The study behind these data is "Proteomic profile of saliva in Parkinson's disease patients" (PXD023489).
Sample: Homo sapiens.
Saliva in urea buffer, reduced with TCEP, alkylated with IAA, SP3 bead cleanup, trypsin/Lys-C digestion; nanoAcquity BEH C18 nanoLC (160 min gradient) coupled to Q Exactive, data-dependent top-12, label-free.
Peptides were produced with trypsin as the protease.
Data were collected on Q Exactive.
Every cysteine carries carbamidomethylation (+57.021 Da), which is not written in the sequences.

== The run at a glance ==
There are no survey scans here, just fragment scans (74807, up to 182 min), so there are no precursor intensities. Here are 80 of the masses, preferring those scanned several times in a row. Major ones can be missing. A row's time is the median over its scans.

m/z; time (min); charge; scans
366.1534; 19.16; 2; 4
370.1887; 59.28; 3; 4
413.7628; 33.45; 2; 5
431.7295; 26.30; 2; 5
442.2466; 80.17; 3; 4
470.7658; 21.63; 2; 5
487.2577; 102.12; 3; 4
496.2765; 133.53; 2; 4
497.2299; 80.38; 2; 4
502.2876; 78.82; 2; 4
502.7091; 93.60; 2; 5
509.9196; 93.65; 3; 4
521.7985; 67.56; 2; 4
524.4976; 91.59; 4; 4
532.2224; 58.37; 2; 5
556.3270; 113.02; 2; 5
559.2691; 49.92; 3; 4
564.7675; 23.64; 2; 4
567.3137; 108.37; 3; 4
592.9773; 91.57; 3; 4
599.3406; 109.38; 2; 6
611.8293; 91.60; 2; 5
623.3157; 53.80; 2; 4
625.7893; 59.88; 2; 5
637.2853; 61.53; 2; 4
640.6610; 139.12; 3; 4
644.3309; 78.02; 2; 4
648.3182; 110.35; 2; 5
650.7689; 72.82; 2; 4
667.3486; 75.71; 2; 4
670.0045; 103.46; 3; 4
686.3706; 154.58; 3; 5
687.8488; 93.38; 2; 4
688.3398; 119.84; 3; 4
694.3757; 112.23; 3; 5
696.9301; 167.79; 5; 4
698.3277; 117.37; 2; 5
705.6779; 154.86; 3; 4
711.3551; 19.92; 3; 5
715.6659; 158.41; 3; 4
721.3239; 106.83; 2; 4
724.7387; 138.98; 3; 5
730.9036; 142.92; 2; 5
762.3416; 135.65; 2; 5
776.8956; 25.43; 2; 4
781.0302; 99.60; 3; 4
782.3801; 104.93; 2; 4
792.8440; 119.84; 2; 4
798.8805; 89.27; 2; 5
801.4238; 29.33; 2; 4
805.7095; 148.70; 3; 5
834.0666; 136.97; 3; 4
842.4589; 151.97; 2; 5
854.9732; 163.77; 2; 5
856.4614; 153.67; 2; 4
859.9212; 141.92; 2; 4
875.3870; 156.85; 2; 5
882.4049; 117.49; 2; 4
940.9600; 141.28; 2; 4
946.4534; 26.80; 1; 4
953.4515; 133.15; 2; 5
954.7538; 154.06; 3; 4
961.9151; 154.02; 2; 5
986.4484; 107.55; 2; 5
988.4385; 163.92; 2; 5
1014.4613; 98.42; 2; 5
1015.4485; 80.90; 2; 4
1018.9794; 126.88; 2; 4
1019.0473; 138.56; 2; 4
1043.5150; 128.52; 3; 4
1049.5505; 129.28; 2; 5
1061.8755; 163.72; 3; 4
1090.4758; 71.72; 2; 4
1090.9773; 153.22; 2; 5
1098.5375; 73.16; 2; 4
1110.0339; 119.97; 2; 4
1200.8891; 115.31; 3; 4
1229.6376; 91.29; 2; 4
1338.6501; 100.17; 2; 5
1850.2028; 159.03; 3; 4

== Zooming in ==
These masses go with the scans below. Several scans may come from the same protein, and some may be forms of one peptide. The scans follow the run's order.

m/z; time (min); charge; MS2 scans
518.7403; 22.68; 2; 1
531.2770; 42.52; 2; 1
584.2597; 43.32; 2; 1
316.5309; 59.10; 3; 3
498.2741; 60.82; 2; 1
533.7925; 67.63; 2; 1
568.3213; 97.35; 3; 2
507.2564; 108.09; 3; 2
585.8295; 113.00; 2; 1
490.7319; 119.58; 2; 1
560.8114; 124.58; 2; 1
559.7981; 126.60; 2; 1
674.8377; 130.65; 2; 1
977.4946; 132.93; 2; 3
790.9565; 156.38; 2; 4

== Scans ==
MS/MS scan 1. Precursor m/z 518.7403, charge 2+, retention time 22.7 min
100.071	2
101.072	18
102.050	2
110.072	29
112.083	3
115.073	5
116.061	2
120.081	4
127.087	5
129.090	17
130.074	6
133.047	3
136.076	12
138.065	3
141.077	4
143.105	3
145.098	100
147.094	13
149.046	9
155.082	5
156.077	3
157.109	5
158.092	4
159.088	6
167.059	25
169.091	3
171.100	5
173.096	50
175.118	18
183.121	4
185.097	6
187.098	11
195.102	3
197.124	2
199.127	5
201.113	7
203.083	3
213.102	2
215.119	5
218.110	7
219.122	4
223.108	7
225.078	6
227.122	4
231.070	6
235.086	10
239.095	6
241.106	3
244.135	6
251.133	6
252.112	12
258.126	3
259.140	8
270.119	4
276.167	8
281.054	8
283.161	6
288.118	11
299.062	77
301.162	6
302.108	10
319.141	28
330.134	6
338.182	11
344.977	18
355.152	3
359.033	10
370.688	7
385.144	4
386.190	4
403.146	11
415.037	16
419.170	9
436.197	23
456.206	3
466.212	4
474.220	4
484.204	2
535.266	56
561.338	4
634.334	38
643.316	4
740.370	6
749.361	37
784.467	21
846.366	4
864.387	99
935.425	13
Peptide matches:
1) TADDVVCTR (prob. 99%)
From: Cellular retinoic acid-binding protein 2 (CRABP2, P29373)
Fragment annotation: 175.118 y(1); 276.167 y(2); 436.197 y(3); 535.266 y(4); 634.334 y(5); 749.361 y(6); 864.387 y(7); 935.425 y(8); 288.118 b(3); 403.146 b(4); 157.109 y(1)-H2O; 158.092 y(1)-NH3; 259.140 y(2)-NH3; 419.170 y(3)-NH3; 155.082 b(2)-H2O; 484.204 b(5)-H2O; 145.098 a(2)

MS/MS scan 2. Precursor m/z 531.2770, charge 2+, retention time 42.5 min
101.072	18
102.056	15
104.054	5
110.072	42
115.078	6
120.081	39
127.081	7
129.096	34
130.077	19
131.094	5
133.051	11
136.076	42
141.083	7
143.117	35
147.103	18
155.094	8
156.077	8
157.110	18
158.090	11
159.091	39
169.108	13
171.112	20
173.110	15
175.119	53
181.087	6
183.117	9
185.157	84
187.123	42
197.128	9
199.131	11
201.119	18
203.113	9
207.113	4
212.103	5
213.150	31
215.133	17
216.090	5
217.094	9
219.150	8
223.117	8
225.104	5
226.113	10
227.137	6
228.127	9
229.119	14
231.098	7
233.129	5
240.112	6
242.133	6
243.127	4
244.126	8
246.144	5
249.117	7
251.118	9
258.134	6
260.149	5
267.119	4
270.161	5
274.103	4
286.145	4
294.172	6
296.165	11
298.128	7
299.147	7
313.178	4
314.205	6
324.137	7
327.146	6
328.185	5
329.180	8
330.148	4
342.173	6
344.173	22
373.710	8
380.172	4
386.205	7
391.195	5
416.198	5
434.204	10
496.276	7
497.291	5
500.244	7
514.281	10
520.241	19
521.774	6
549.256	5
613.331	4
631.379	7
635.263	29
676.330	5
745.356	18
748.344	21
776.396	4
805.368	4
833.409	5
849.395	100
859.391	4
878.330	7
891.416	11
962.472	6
Peptide matches:
1) VITDLDETR (prob. 95%)
From: Copine-3 (CPNE3, O75131)
Fragment annotation: 175.119 y(1); 520.241 y(4); 748.344 y(6); 849.395 y(7); 962.472 y(8); 314.205 b(3); 158.090 y(1)-NH3; 416.198 y(7)-H2O 2+; 102.056 immonium E

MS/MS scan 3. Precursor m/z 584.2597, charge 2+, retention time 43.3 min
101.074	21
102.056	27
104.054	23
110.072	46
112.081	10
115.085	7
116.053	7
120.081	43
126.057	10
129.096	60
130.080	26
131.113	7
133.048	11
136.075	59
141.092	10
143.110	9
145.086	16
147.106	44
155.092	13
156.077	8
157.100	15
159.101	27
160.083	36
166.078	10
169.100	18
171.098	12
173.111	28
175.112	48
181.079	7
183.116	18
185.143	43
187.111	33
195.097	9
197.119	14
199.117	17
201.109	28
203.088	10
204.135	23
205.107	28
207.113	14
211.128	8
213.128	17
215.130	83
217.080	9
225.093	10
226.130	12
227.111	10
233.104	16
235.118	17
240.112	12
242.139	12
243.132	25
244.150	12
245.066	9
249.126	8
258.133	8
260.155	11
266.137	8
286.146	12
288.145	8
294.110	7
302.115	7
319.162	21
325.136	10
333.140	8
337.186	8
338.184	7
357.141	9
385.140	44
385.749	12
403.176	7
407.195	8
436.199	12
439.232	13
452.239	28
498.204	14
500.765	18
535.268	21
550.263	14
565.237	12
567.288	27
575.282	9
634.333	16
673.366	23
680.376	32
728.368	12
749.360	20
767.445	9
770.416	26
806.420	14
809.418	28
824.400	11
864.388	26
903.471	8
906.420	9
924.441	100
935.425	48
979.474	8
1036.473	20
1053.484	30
Relative to scan 1, the neutral mass is about 131.04 Da heavier. Shared peaks include scan 1's y(3), y(4), y(5), y(6), y(7) and y(8).
Peptide matches:
1) MTADDVVCTR (prob. 90%)
From: Cellular retinoic acid-binding protein 2 (CRABP2, P29373)
Fragment annotation: 436.199 y(3); 535.268 y(4); 634.333 y(5); 749.360 y(6); 864.388 y(7); 935.425 y(8); 1036.473 y(9); 104.054 immonium M

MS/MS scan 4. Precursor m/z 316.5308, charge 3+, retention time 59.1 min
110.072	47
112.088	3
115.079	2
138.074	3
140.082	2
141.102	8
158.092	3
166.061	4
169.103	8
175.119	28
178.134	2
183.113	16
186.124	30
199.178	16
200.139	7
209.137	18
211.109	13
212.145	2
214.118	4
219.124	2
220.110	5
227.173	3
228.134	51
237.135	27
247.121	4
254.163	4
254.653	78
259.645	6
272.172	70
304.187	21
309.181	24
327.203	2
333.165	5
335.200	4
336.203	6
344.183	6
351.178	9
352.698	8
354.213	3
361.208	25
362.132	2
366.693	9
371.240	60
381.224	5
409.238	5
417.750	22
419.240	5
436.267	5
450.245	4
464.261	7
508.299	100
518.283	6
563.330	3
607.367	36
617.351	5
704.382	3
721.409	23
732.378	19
Peptide matches:
1) ILNVHVPR (prob. 99%)
From: BPI fold-containing family B member 2 (BPIFB2, Q8N4F0)
Fragment annotation: 175.119 y(1); 272.172 y(2); 371.240 y(3); 186.124 y(3) 2+; 508.299 y(4); 254.653 y(4) 2+; 607.367 y(5); 304.187 y(5) 2+; 721.409 y(6); 361.208 y(6) 2+; 417.750 y(7) 2+; 227.173 b(2); 158.092 y(1)-NH3; 254.163 y(2)-H2O; 354.213 y(3)-NH3; 704.382 y(6)-NH3; 352.698 y(6)-NH3 2+; 409.238 y(7)-NH3 2+; 199.178 a(2); 200.139 LN-CO internal; 214.118 NV internal; 228.134 LN internal; 237.135 VH internal; 327.203 LNV internal; 336.203 VHV internal; 351.178 NVH internal; 450.245 NVHV internal; 464.261 LNVH internal; 110.072 immonium H; 112.088 immonium R-NH3

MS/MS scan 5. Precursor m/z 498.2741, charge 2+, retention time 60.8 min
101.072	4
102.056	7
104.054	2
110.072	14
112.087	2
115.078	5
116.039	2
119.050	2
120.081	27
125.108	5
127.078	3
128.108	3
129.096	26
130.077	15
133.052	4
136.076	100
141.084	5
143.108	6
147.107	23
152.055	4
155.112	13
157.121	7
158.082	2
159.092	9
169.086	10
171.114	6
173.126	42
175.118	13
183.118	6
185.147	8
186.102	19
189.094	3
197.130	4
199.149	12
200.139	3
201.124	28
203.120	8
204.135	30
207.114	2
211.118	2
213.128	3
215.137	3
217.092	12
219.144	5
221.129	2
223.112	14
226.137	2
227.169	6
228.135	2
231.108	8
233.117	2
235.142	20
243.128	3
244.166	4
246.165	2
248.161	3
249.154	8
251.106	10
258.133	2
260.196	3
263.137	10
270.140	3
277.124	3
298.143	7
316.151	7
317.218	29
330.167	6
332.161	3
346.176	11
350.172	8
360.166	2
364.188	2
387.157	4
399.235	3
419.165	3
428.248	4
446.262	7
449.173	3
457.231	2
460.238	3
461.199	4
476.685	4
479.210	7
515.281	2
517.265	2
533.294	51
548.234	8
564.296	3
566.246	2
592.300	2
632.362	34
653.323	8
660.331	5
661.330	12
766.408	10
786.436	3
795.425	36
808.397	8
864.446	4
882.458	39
Peptide matches:
1) LSYVSEIGK (prob. 99%)
From: BPI fold-containing family B member 2 (BPIFB2, Q8N4F0)
Fragment annotation: 204.135 y(2); 317.218 y(3); 446.262 y(4); 533.294 y(5); 632.362 y(6); 795.425 y(7); 882.458 y(8); 201.124 b(2); 364.188 b(3); 428.248 y(4)-H2O; 515.281 y(5)-H2O; 864.446 y(8)-H2O; 346.176 b(3)-H2O; 173.126 a(2); 171.114 IG internal; 263.137 YV internal; 316.151 VSE internal; 330.167 SEI internal; 332.161 SYV-H2O internal; 350.172 SYV internal; 102.056 immonium E; 136.076 immonium Y

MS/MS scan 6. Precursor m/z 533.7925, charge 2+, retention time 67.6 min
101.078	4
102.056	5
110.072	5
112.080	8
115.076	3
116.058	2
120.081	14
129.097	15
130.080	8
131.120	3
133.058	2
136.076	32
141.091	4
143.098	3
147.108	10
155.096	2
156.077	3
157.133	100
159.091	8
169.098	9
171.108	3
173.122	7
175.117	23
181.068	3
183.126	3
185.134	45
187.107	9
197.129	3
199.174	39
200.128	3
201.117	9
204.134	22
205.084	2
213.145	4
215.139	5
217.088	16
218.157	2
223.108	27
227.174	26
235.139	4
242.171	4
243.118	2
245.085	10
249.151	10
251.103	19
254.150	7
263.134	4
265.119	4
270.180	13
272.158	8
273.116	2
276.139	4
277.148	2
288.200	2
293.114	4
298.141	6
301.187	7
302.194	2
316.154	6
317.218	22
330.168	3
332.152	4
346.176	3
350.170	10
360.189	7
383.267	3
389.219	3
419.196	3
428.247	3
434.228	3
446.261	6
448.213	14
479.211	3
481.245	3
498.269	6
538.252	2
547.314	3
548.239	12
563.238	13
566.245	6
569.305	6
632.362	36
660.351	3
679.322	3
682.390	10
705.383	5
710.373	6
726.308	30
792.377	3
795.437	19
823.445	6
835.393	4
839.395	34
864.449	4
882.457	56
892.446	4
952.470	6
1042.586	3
Relative to scan 5, this peptide measures about 71.04 Da heavier. Recurring here: scan 5's y(2), y(3), y(4), y(6) and y(8). Shifted by that mass: that scan's b(2) to 272.158 (b(3) here).
Peptide matches:
1) ALSYVSEIGK (prob. 99%)
From: BPI fold-containing family B member 2 (BPIFB2, Q8N4F0)
Fragment annotation: 204.134 y(2); 317.218 y(3); 446.261 y(4); 632.362 y(6); 882.457 y(8); 498.269 y(9) 2+; 272.158 b(3); 187.107 y(2)-NH3; 428.247 y(4)-H2O; 864.449 y(8)-H2O; 254.150 b(3)-H2O; 157.133 a(2); 330.168 SEI internal; 350.170 SYV internal; 479.211 YVSE internal; 102.056 immonium E; 136.076 immonium Y

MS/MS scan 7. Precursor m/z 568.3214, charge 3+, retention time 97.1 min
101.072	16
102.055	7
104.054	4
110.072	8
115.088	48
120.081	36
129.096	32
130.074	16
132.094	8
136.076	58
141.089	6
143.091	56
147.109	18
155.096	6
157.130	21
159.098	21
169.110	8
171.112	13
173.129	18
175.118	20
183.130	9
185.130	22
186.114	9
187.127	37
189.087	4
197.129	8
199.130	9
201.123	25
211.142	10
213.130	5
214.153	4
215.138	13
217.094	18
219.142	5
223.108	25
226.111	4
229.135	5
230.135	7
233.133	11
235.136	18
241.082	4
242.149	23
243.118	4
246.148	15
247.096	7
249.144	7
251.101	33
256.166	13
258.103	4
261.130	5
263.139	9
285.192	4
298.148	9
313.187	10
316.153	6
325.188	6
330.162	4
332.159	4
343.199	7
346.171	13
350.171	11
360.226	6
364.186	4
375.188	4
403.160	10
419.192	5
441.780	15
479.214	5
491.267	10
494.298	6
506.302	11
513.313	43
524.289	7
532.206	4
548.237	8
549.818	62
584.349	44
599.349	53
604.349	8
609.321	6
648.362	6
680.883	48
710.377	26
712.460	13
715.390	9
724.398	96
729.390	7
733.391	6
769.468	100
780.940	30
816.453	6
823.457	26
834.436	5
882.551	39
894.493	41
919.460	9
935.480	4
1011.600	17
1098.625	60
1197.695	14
Peptide matches:
1) AALSYVSEIGKAPLQR (prob. 99%)
From: BPI fold-containing family B member 2 (BPIFB2, Q8N4F0)
Fragment annotation: 175.118 y(1); 513.313 y(4); 584.349 y(5); 769.468 y(7); 882.551 y(8); 441.780 y(8) 2+; 1011.600 y(9); 506.302 y(9) 2+; 1098.625 y(10); 549.818 y(10) 2+; 1197.695 y(11); 599.349 y(11) 2+; 680.883 y(12) 2+; 724.398 y(13) 2+; 780.940 y(14) 2+; 816.453 y(15) 2+; 256.166 b(3); 343.199 b(4); 715.390 y(13)-H2O 2+; 325.188 b(4)-H2O; 115.088 a(2); 171.112 IG internal; 173.129 LS-CO internal; 185.130 AL internal; 201.123 LS internal; 211.142 PL internal; 214.153 LQ-CO internal; 223.108 SY-CO internal; 242.149 LQ internal; 251.101 SY internal; 263.139 YV internal; 316.153 VSE internal; 332.159 SYV-H2O internal; 350.171 SYV internal; 364.186 LSY internal; 479.214 YVSE internal; 101.072 immonium Q; 102.055 immonium E; 136.076 immonium Y

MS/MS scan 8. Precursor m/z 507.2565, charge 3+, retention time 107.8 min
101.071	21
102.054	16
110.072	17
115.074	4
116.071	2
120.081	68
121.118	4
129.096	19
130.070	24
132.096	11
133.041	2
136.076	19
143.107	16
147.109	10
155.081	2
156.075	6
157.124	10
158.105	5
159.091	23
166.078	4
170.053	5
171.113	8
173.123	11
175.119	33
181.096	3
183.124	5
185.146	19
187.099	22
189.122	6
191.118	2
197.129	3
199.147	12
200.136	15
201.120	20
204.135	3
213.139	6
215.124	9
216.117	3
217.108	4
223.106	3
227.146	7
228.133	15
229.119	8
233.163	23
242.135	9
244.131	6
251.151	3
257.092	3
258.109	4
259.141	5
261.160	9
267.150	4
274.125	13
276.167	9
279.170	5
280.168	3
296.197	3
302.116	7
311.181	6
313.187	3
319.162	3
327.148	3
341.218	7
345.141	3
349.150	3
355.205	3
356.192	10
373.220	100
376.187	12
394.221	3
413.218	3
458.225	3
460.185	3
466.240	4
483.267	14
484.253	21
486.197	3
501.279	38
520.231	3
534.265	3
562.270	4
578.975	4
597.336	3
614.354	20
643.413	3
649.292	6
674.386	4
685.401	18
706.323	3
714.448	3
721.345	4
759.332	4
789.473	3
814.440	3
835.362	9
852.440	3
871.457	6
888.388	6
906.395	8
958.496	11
Peptide matches:
1) FLDWSGEALQPTR (prob. 99%)
From: BPI fold-containing family B member 2 (BPIFB2, Q8N4F0)
Fragment annotation: 175.119 y(1); 276.167 y(2); 373.220 y(3); 501.279 y(4); 614.354 y(5); 685.401 y(6); 814.440 y(7); 871.457 y(8); 958.496 y(9); 261.160 b(2); 376.187 b(3); 562.270 b(4); 649.292 b(5); 706.323 b(6); 835.362 b(7); 906.395 b(8); 259.141 y(2)-NH3; 355.205 y(3)-H2O; 356.192 y(3)-NH3; 483.267 y(4)-H2O; 484.253 y(4)-NH3; 242.135 y(4)-H2O 2+; 597.336 y(5)-NH3; 888.388 b(8)-H2O; 233.163 a(2); 229.119 LD internal; 258.109 GEA internal; 313.187 ALQ internal; 345.141 SGEA internal; 460.185 WSGE internal; 101.071 immonium Q; 102.054 immonium E; 120.081 immonium F; 159.091 immonium W

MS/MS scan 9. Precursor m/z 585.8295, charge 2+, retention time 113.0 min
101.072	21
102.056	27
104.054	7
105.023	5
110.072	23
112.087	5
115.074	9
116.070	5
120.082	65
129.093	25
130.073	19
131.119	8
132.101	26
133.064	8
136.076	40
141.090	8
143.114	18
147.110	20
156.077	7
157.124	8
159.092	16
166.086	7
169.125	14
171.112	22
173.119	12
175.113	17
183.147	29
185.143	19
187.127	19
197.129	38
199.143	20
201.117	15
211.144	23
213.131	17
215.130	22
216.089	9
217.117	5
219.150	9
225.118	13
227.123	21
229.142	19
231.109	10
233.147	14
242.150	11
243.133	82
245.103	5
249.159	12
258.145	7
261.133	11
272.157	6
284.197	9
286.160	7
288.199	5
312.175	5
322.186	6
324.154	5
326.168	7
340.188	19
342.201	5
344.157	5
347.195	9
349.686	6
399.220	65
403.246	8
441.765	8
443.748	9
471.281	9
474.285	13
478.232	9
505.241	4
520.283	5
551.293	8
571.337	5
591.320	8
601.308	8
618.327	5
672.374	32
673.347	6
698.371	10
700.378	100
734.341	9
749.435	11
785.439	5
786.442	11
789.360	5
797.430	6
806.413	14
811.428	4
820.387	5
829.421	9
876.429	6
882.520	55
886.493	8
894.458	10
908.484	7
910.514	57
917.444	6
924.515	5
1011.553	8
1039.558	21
Peptide matches:
1) VFRAPEPLEL (prob. 99%)
From: BPI fold-containing family B member 2 (BPIFB2, Q8N4F0)
Fragment annotation: 132.101 y(1); 471.281 y(4); 924.515 y(8); 403.246 b(3); 474.285 b(4); 571.337 b(5); 700.378 b(6); 797.430 b(7); 399.220 b(7) 2+; 910.514 b(8); 1039.558 b(9); 520.283 b(9) 2+; 243.133 y(2)-H2O; 219.150 a(2); 882.520 a(8); 324.154 PEP internal; 340.188 EPL internal; 102.056 immonium E; 112.087 immonium R-NH3; 120.082 immonium F

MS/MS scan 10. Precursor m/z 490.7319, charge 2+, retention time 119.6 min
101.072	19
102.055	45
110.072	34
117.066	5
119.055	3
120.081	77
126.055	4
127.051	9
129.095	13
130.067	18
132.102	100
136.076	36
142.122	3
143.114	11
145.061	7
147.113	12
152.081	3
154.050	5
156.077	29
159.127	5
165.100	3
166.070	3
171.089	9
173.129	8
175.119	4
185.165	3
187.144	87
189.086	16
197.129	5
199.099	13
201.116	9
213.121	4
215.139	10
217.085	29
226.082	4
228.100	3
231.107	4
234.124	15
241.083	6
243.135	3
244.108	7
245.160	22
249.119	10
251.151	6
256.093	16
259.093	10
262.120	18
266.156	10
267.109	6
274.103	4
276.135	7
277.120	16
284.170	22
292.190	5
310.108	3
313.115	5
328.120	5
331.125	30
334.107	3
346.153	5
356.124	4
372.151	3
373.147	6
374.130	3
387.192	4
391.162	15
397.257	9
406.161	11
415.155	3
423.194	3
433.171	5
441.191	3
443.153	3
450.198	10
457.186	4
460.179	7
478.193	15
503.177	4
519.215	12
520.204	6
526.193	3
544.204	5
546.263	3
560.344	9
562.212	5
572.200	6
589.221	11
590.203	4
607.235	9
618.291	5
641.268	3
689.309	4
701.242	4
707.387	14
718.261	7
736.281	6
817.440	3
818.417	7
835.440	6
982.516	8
Peptide matches:
1) SENFEELL (prob. 98%)
From: Cellular retinoic acid-binding protein 2 (CRABP2, P29373)
Fragment annotation: 132.102 y(1); 217.085 b(2); 331.125 b(3); 478.193 b(4); 607.235 b(5); 736.281 b(6); 313.115 b(3)-H2O; 460.179 b(4)-H2O; 589.221 b(5)-H2O; 189.086 a(2); 450.198 a(4); 391.162 ENF internal; 406.161 FEE internal; 520.204 ENFE internal; 102.055 immonium E; 120.081 immonium F

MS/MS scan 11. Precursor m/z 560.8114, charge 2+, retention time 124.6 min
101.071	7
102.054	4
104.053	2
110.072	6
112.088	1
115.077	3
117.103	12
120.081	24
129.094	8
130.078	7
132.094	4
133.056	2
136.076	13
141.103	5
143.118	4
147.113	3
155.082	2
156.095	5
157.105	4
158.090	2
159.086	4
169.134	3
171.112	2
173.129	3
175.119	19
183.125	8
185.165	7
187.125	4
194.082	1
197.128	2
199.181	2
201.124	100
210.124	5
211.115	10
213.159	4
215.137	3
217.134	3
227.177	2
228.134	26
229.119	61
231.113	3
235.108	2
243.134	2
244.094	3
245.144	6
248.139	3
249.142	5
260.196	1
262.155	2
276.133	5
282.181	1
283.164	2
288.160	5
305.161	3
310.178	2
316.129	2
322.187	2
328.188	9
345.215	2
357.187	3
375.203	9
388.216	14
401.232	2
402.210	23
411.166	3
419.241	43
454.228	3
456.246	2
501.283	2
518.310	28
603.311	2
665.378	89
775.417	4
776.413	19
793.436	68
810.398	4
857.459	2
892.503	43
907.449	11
Peptide matches:
1) DIVQFVPFR (prob. 99%)
From: Copine-3 (CPNE3, O75131) (or a close relative)
Fragment annotation: 175.119 y(1); 322.187 y(2); 419.241 y(3); 518.310 y(4); 665.378 y(5); 793.436 y(6); 892.503 y(7); 229.119 b(2); 328.188 b(3); 456.246 b(4); 603.311 b(5); 305.161 y(2)-NH3; 401.232 y(3)-H2O; 402.210 y(3)-NH3; 501.283 y(4)-NH3; 776.413 y(6)-NH3; 310.178 b(3)-H2O; 201.124 a(2); 169.134 VP-CO internal; 185.165 IV-CO internal; 197.128 VP internal; 213.159 IV internal; 228.134 VQ internal; 248.139 QF-CO internal; 276.133 QF internal; 375.203 VQF internal; 101.071 immonium Q; 112.088 immonium R-NH3; 120.081 immonium F

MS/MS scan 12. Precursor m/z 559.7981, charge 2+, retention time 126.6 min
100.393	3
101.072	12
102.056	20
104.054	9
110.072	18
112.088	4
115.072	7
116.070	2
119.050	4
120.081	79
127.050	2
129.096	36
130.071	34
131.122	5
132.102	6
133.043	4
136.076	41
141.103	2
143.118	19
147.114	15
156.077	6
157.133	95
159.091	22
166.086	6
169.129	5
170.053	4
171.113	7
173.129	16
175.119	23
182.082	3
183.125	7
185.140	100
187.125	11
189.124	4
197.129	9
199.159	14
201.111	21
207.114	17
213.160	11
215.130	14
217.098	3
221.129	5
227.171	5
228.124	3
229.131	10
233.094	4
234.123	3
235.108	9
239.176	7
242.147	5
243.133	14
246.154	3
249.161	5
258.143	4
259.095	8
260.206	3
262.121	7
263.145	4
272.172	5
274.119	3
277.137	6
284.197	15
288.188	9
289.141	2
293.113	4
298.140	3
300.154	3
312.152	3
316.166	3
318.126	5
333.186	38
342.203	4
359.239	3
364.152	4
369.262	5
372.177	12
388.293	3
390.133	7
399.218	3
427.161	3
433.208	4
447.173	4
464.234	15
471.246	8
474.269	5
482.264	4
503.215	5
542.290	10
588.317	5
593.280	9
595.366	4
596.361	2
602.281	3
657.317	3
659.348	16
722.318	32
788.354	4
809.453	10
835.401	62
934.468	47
Peptide matches:
1) ALVLEEMWK (prob. 99%)
From: Tubulin--tyrosine ligase-like protein 12 (TTLL12, Q14166)
Fragment annotation: 147.114 y(1); 333.186 y(2); 464.234 y(3); 593.280 y(4); 722.318 y(5); 835.401 y(6); 934.468 y(7); 284.197 b(3); 316.166 y(2)-NH3; 157.133 a(2); 342.203 VLE internal; 372.177 LEE internal; 390.133 EEM internal; 447.173 EMW internal; 471.246 VLEE internal; 503.215 LEEM internal; 102.056 immonium E; 104.054 immonium M; 159.091 immonium W

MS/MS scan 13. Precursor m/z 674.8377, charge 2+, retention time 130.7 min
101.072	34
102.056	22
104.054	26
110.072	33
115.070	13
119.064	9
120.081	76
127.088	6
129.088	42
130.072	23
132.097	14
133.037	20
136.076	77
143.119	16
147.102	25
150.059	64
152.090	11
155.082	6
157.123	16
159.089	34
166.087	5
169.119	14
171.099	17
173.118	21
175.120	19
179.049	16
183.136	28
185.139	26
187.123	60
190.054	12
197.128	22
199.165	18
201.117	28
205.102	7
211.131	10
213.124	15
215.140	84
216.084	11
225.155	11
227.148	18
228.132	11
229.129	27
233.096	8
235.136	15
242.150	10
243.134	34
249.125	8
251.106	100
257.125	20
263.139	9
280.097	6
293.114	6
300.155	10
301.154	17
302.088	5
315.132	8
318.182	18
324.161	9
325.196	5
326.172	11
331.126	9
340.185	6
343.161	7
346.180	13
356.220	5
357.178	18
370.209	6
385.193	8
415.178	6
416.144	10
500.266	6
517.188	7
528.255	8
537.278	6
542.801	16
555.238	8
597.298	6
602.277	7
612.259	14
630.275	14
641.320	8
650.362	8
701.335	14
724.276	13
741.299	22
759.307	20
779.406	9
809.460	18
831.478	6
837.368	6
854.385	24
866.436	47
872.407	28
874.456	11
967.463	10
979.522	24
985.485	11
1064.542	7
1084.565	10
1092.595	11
Peptide matches:
1) ELTNDGELILTM (prob. 99%)
From: Cellular retinoic acid-binding protein 2 (CRABP2, P29373)
Fragment annotation: 150.059 y(1); 251.106 y(2); 243.134 b(2); 630.275 b(6); 759.307 b(7); 872.407 b(8); 985.485 b(9); 233.096 y(2)-H2O; 346.180 y(3)-H2O; 326.172 b(3)-H2O; 555.238 b(5)-H2O; 612.259 b(6)-H2O; 741.299 b(7)-H2O; 854.385 b(8)-H2O; 967.463 b(9)-H2O; 102.056 a(1); 215.140 a(2); 602.277 a(6); 300.155 GEL internal; 331.126 TND internal; 356.220 ELI internal; 416.144 NDGE internal; 104.054 immonium M

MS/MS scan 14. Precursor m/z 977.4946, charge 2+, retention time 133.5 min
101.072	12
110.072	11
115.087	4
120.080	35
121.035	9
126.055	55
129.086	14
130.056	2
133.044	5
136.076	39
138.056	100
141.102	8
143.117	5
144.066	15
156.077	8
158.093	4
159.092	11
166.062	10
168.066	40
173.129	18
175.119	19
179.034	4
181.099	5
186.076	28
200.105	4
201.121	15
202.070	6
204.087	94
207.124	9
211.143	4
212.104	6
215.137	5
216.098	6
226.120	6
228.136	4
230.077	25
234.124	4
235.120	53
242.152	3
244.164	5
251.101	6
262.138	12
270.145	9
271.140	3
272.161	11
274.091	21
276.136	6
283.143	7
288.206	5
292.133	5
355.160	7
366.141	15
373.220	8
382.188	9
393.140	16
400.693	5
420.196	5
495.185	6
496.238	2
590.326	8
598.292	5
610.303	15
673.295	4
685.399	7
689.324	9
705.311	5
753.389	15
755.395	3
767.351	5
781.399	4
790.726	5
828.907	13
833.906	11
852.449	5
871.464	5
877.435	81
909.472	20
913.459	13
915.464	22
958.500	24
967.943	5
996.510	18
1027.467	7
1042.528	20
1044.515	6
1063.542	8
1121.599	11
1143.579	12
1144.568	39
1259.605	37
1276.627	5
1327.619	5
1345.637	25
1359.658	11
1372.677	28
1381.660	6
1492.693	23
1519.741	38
Relative to scan 8, this peptide measures about 434.23 Da heavier. Shared peaks include scan 8's y(1), y(3), y(6), y(8) and y(9). Moved by the same mass: that scan's b(4) to 996.510 (b(8) here).
Peptide matches:
1) TVPHFLDWSGEALQPTR (prob. 99%)
From: BPI fold-containing family B member 2 (BPIFB2, Q8N4F0)
Fragment annotation: 175.119 y(1); 373.220 y(3); 685.399 y(6); 871.464 y(8); 958.500 y(9); 1144.568 y(10); 1259.605 y(11); 1372.677 y(12); 1519.741 y(13); 828.907 y(14) 2+; 877.435 y(15) 2+; 201.121 b(2); 996.510 b(8); 158.093 y(1)-NH3; 173.129 a(2); 382.188 PHF internal; 101.072 immonium Q; 110.072 immonium H; 120.080 immonium F; 159.092 immonium W

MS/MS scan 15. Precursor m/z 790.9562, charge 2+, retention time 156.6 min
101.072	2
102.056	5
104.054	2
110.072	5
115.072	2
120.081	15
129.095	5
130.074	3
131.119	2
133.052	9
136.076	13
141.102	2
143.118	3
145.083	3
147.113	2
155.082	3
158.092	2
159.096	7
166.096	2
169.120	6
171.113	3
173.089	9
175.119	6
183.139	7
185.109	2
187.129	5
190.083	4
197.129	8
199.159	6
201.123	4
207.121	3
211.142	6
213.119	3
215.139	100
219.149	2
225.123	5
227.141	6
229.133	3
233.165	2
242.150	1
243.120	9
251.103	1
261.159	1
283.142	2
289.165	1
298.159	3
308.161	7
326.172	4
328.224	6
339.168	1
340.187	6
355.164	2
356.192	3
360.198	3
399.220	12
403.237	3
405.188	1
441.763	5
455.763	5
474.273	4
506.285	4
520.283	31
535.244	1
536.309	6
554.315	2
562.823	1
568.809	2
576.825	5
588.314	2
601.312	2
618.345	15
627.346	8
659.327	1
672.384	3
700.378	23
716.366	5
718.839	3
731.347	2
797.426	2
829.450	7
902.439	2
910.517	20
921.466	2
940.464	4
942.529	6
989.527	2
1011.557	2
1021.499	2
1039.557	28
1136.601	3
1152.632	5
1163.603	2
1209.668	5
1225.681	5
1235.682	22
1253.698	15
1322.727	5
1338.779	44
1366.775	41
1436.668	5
Against scan 9, this peptide measures about 410.25 Da heavier. The peaks in common include that scan's b(6), b(7), b(7) 2+, b(8), b(9) and b(9) 2+.
Peptide matches:
1) VFRAPEPLELTLPV (prob. 99%)
From: BPI fold-containing family B member 2 (BPIFB2, Q8N4F0)
Fragment annotation: 215.139 y(2); 328.224 y(3); 700.378 b(6); 797.426 b(7); 399.220 b(7) 2+; 910.517 b(8); 455.763 b(8) 2+; 1039.557 b(9); 520.283 b(9) 2+; 1152.632 b(10); 576.825 b(10) 2+; 1253.698 b(11); 627.346 b(11) 2+; 1366.775 b(12); 197.129 y(2)-H2O; 229.133 b(2)-H2O; 554.315 b(5)-NH3; 1235.682 b(11)-H2O; 618.345 b(11)-H2O 2+; 219.149 a(2); 672.384 a(6); 1011.557 a(9); 1338.779 a(12); 211.142 PL internal; 340.187 EPL internal; 102.056 immonium E; 120.081 immonium F

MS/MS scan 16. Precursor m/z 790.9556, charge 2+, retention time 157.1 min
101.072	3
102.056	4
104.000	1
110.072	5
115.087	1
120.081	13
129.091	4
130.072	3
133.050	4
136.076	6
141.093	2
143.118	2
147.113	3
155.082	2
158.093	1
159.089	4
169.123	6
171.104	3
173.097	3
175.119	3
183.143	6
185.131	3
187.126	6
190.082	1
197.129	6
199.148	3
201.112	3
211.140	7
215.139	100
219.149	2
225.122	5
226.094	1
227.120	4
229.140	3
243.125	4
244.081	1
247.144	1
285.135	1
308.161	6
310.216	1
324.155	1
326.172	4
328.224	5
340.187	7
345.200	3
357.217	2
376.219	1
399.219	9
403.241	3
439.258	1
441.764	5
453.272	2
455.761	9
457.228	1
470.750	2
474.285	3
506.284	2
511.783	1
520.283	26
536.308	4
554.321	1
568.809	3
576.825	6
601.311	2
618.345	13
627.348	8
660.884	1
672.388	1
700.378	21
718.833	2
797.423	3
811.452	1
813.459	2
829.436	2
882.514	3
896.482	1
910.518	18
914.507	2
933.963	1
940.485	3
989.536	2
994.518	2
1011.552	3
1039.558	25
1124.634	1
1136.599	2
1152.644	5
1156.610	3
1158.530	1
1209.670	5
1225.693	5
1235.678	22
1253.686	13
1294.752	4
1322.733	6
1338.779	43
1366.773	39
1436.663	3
The same precursor as scan 15. Shared peaks include that scan's b(9) 2+, b(10), b(10) 2+, b(11), b(11) 2+, b(12), y(2) and y(3).
Peptide matches:
1) VFRAPEPLELTLPV (prob. 99%)
From: BPI fold-containing family B member 2 (BPIFB2, Q8N4F0)
Fragment annotation: 215.139 y(2); 328.224 y(3); 247.144 b(2); 474.285 b(4); 700.378 b(6); 797.423 b(7); 399.219 b(7) 2+; 910.518 b(8); 455.761 b(8) 2+; 1039.558 b(9); 520.283 b(9) 2+; 1152.644 b(10); 576.825 b(10) 2+; 1253.686 b(11); 627.348 b(11) 2+; 1366.773 b(12); 197.129 y(2)-H2O; 1235.678 b(11)-H2O; 618.345 b(11)-H2O 2+; 219.149 a(2); 672.388 a(6); 1225.693 a(11); 1338.779 a(12); 324.155 PEP internal; 340.187 EPL internal; 453.272 PLEL internal; 554.321 PLELT internal; 102.056 immonium E; 120.081 immonium F

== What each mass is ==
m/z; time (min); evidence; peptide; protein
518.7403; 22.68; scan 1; TADDVVCTR; CRABP2
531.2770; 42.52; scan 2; VITDLDETR; CPNE3
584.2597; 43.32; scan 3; MTADDVVCTR; CRABP2
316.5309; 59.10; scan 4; ILNVHVPR; BPIFB2
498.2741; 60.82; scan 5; LSYVSEIGK; BPIFB2
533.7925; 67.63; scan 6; ALSYVSEIGK; BPIFB2
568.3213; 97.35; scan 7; AALSYVSEIGKAPLQR; BPIFB2
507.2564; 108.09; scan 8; FLDWSGEALQPTR; BPIFB2
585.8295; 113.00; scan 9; VFRAPEPLEL; BPIFB2
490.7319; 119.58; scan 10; SENFEELL; CRABP2
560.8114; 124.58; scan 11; DIVQFVPFR; CPNE3 (or a close relative)
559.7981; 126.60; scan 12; ALVLEEMWK; TTLL12
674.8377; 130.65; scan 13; ELTNDGELILTM; CRABP2
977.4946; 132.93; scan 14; TVPHFLDWSGEALQPTR; BPIFB2
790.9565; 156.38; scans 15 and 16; VFRAPEPLELTLPV; BPIFB2

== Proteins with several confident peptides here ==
- Scans 1, 3, 10 and 13: 4 peptides of Cellular retinoic acid-binding protein 2 (CRABP2, P29373). These scans cover residues 13-20 and 113-133 of its 138 residues.
- Scans 2 and 11: 2 peptides of Copine-3 (CPNE3, O75131). These scans cover residues 430-438 and 485-493 of its 537 residues. 1 of the peptides could also come from a close relative.
- Scans 4, 5, 6, 7, 8, 9, 14, 15 and 16: 8 peptides of BPI fold-containing family B member 2 (BPIFB2, Q8N4F0). These scans cover residues 32-47, 52-68, 71-78 and 101-114 of its 458 residues.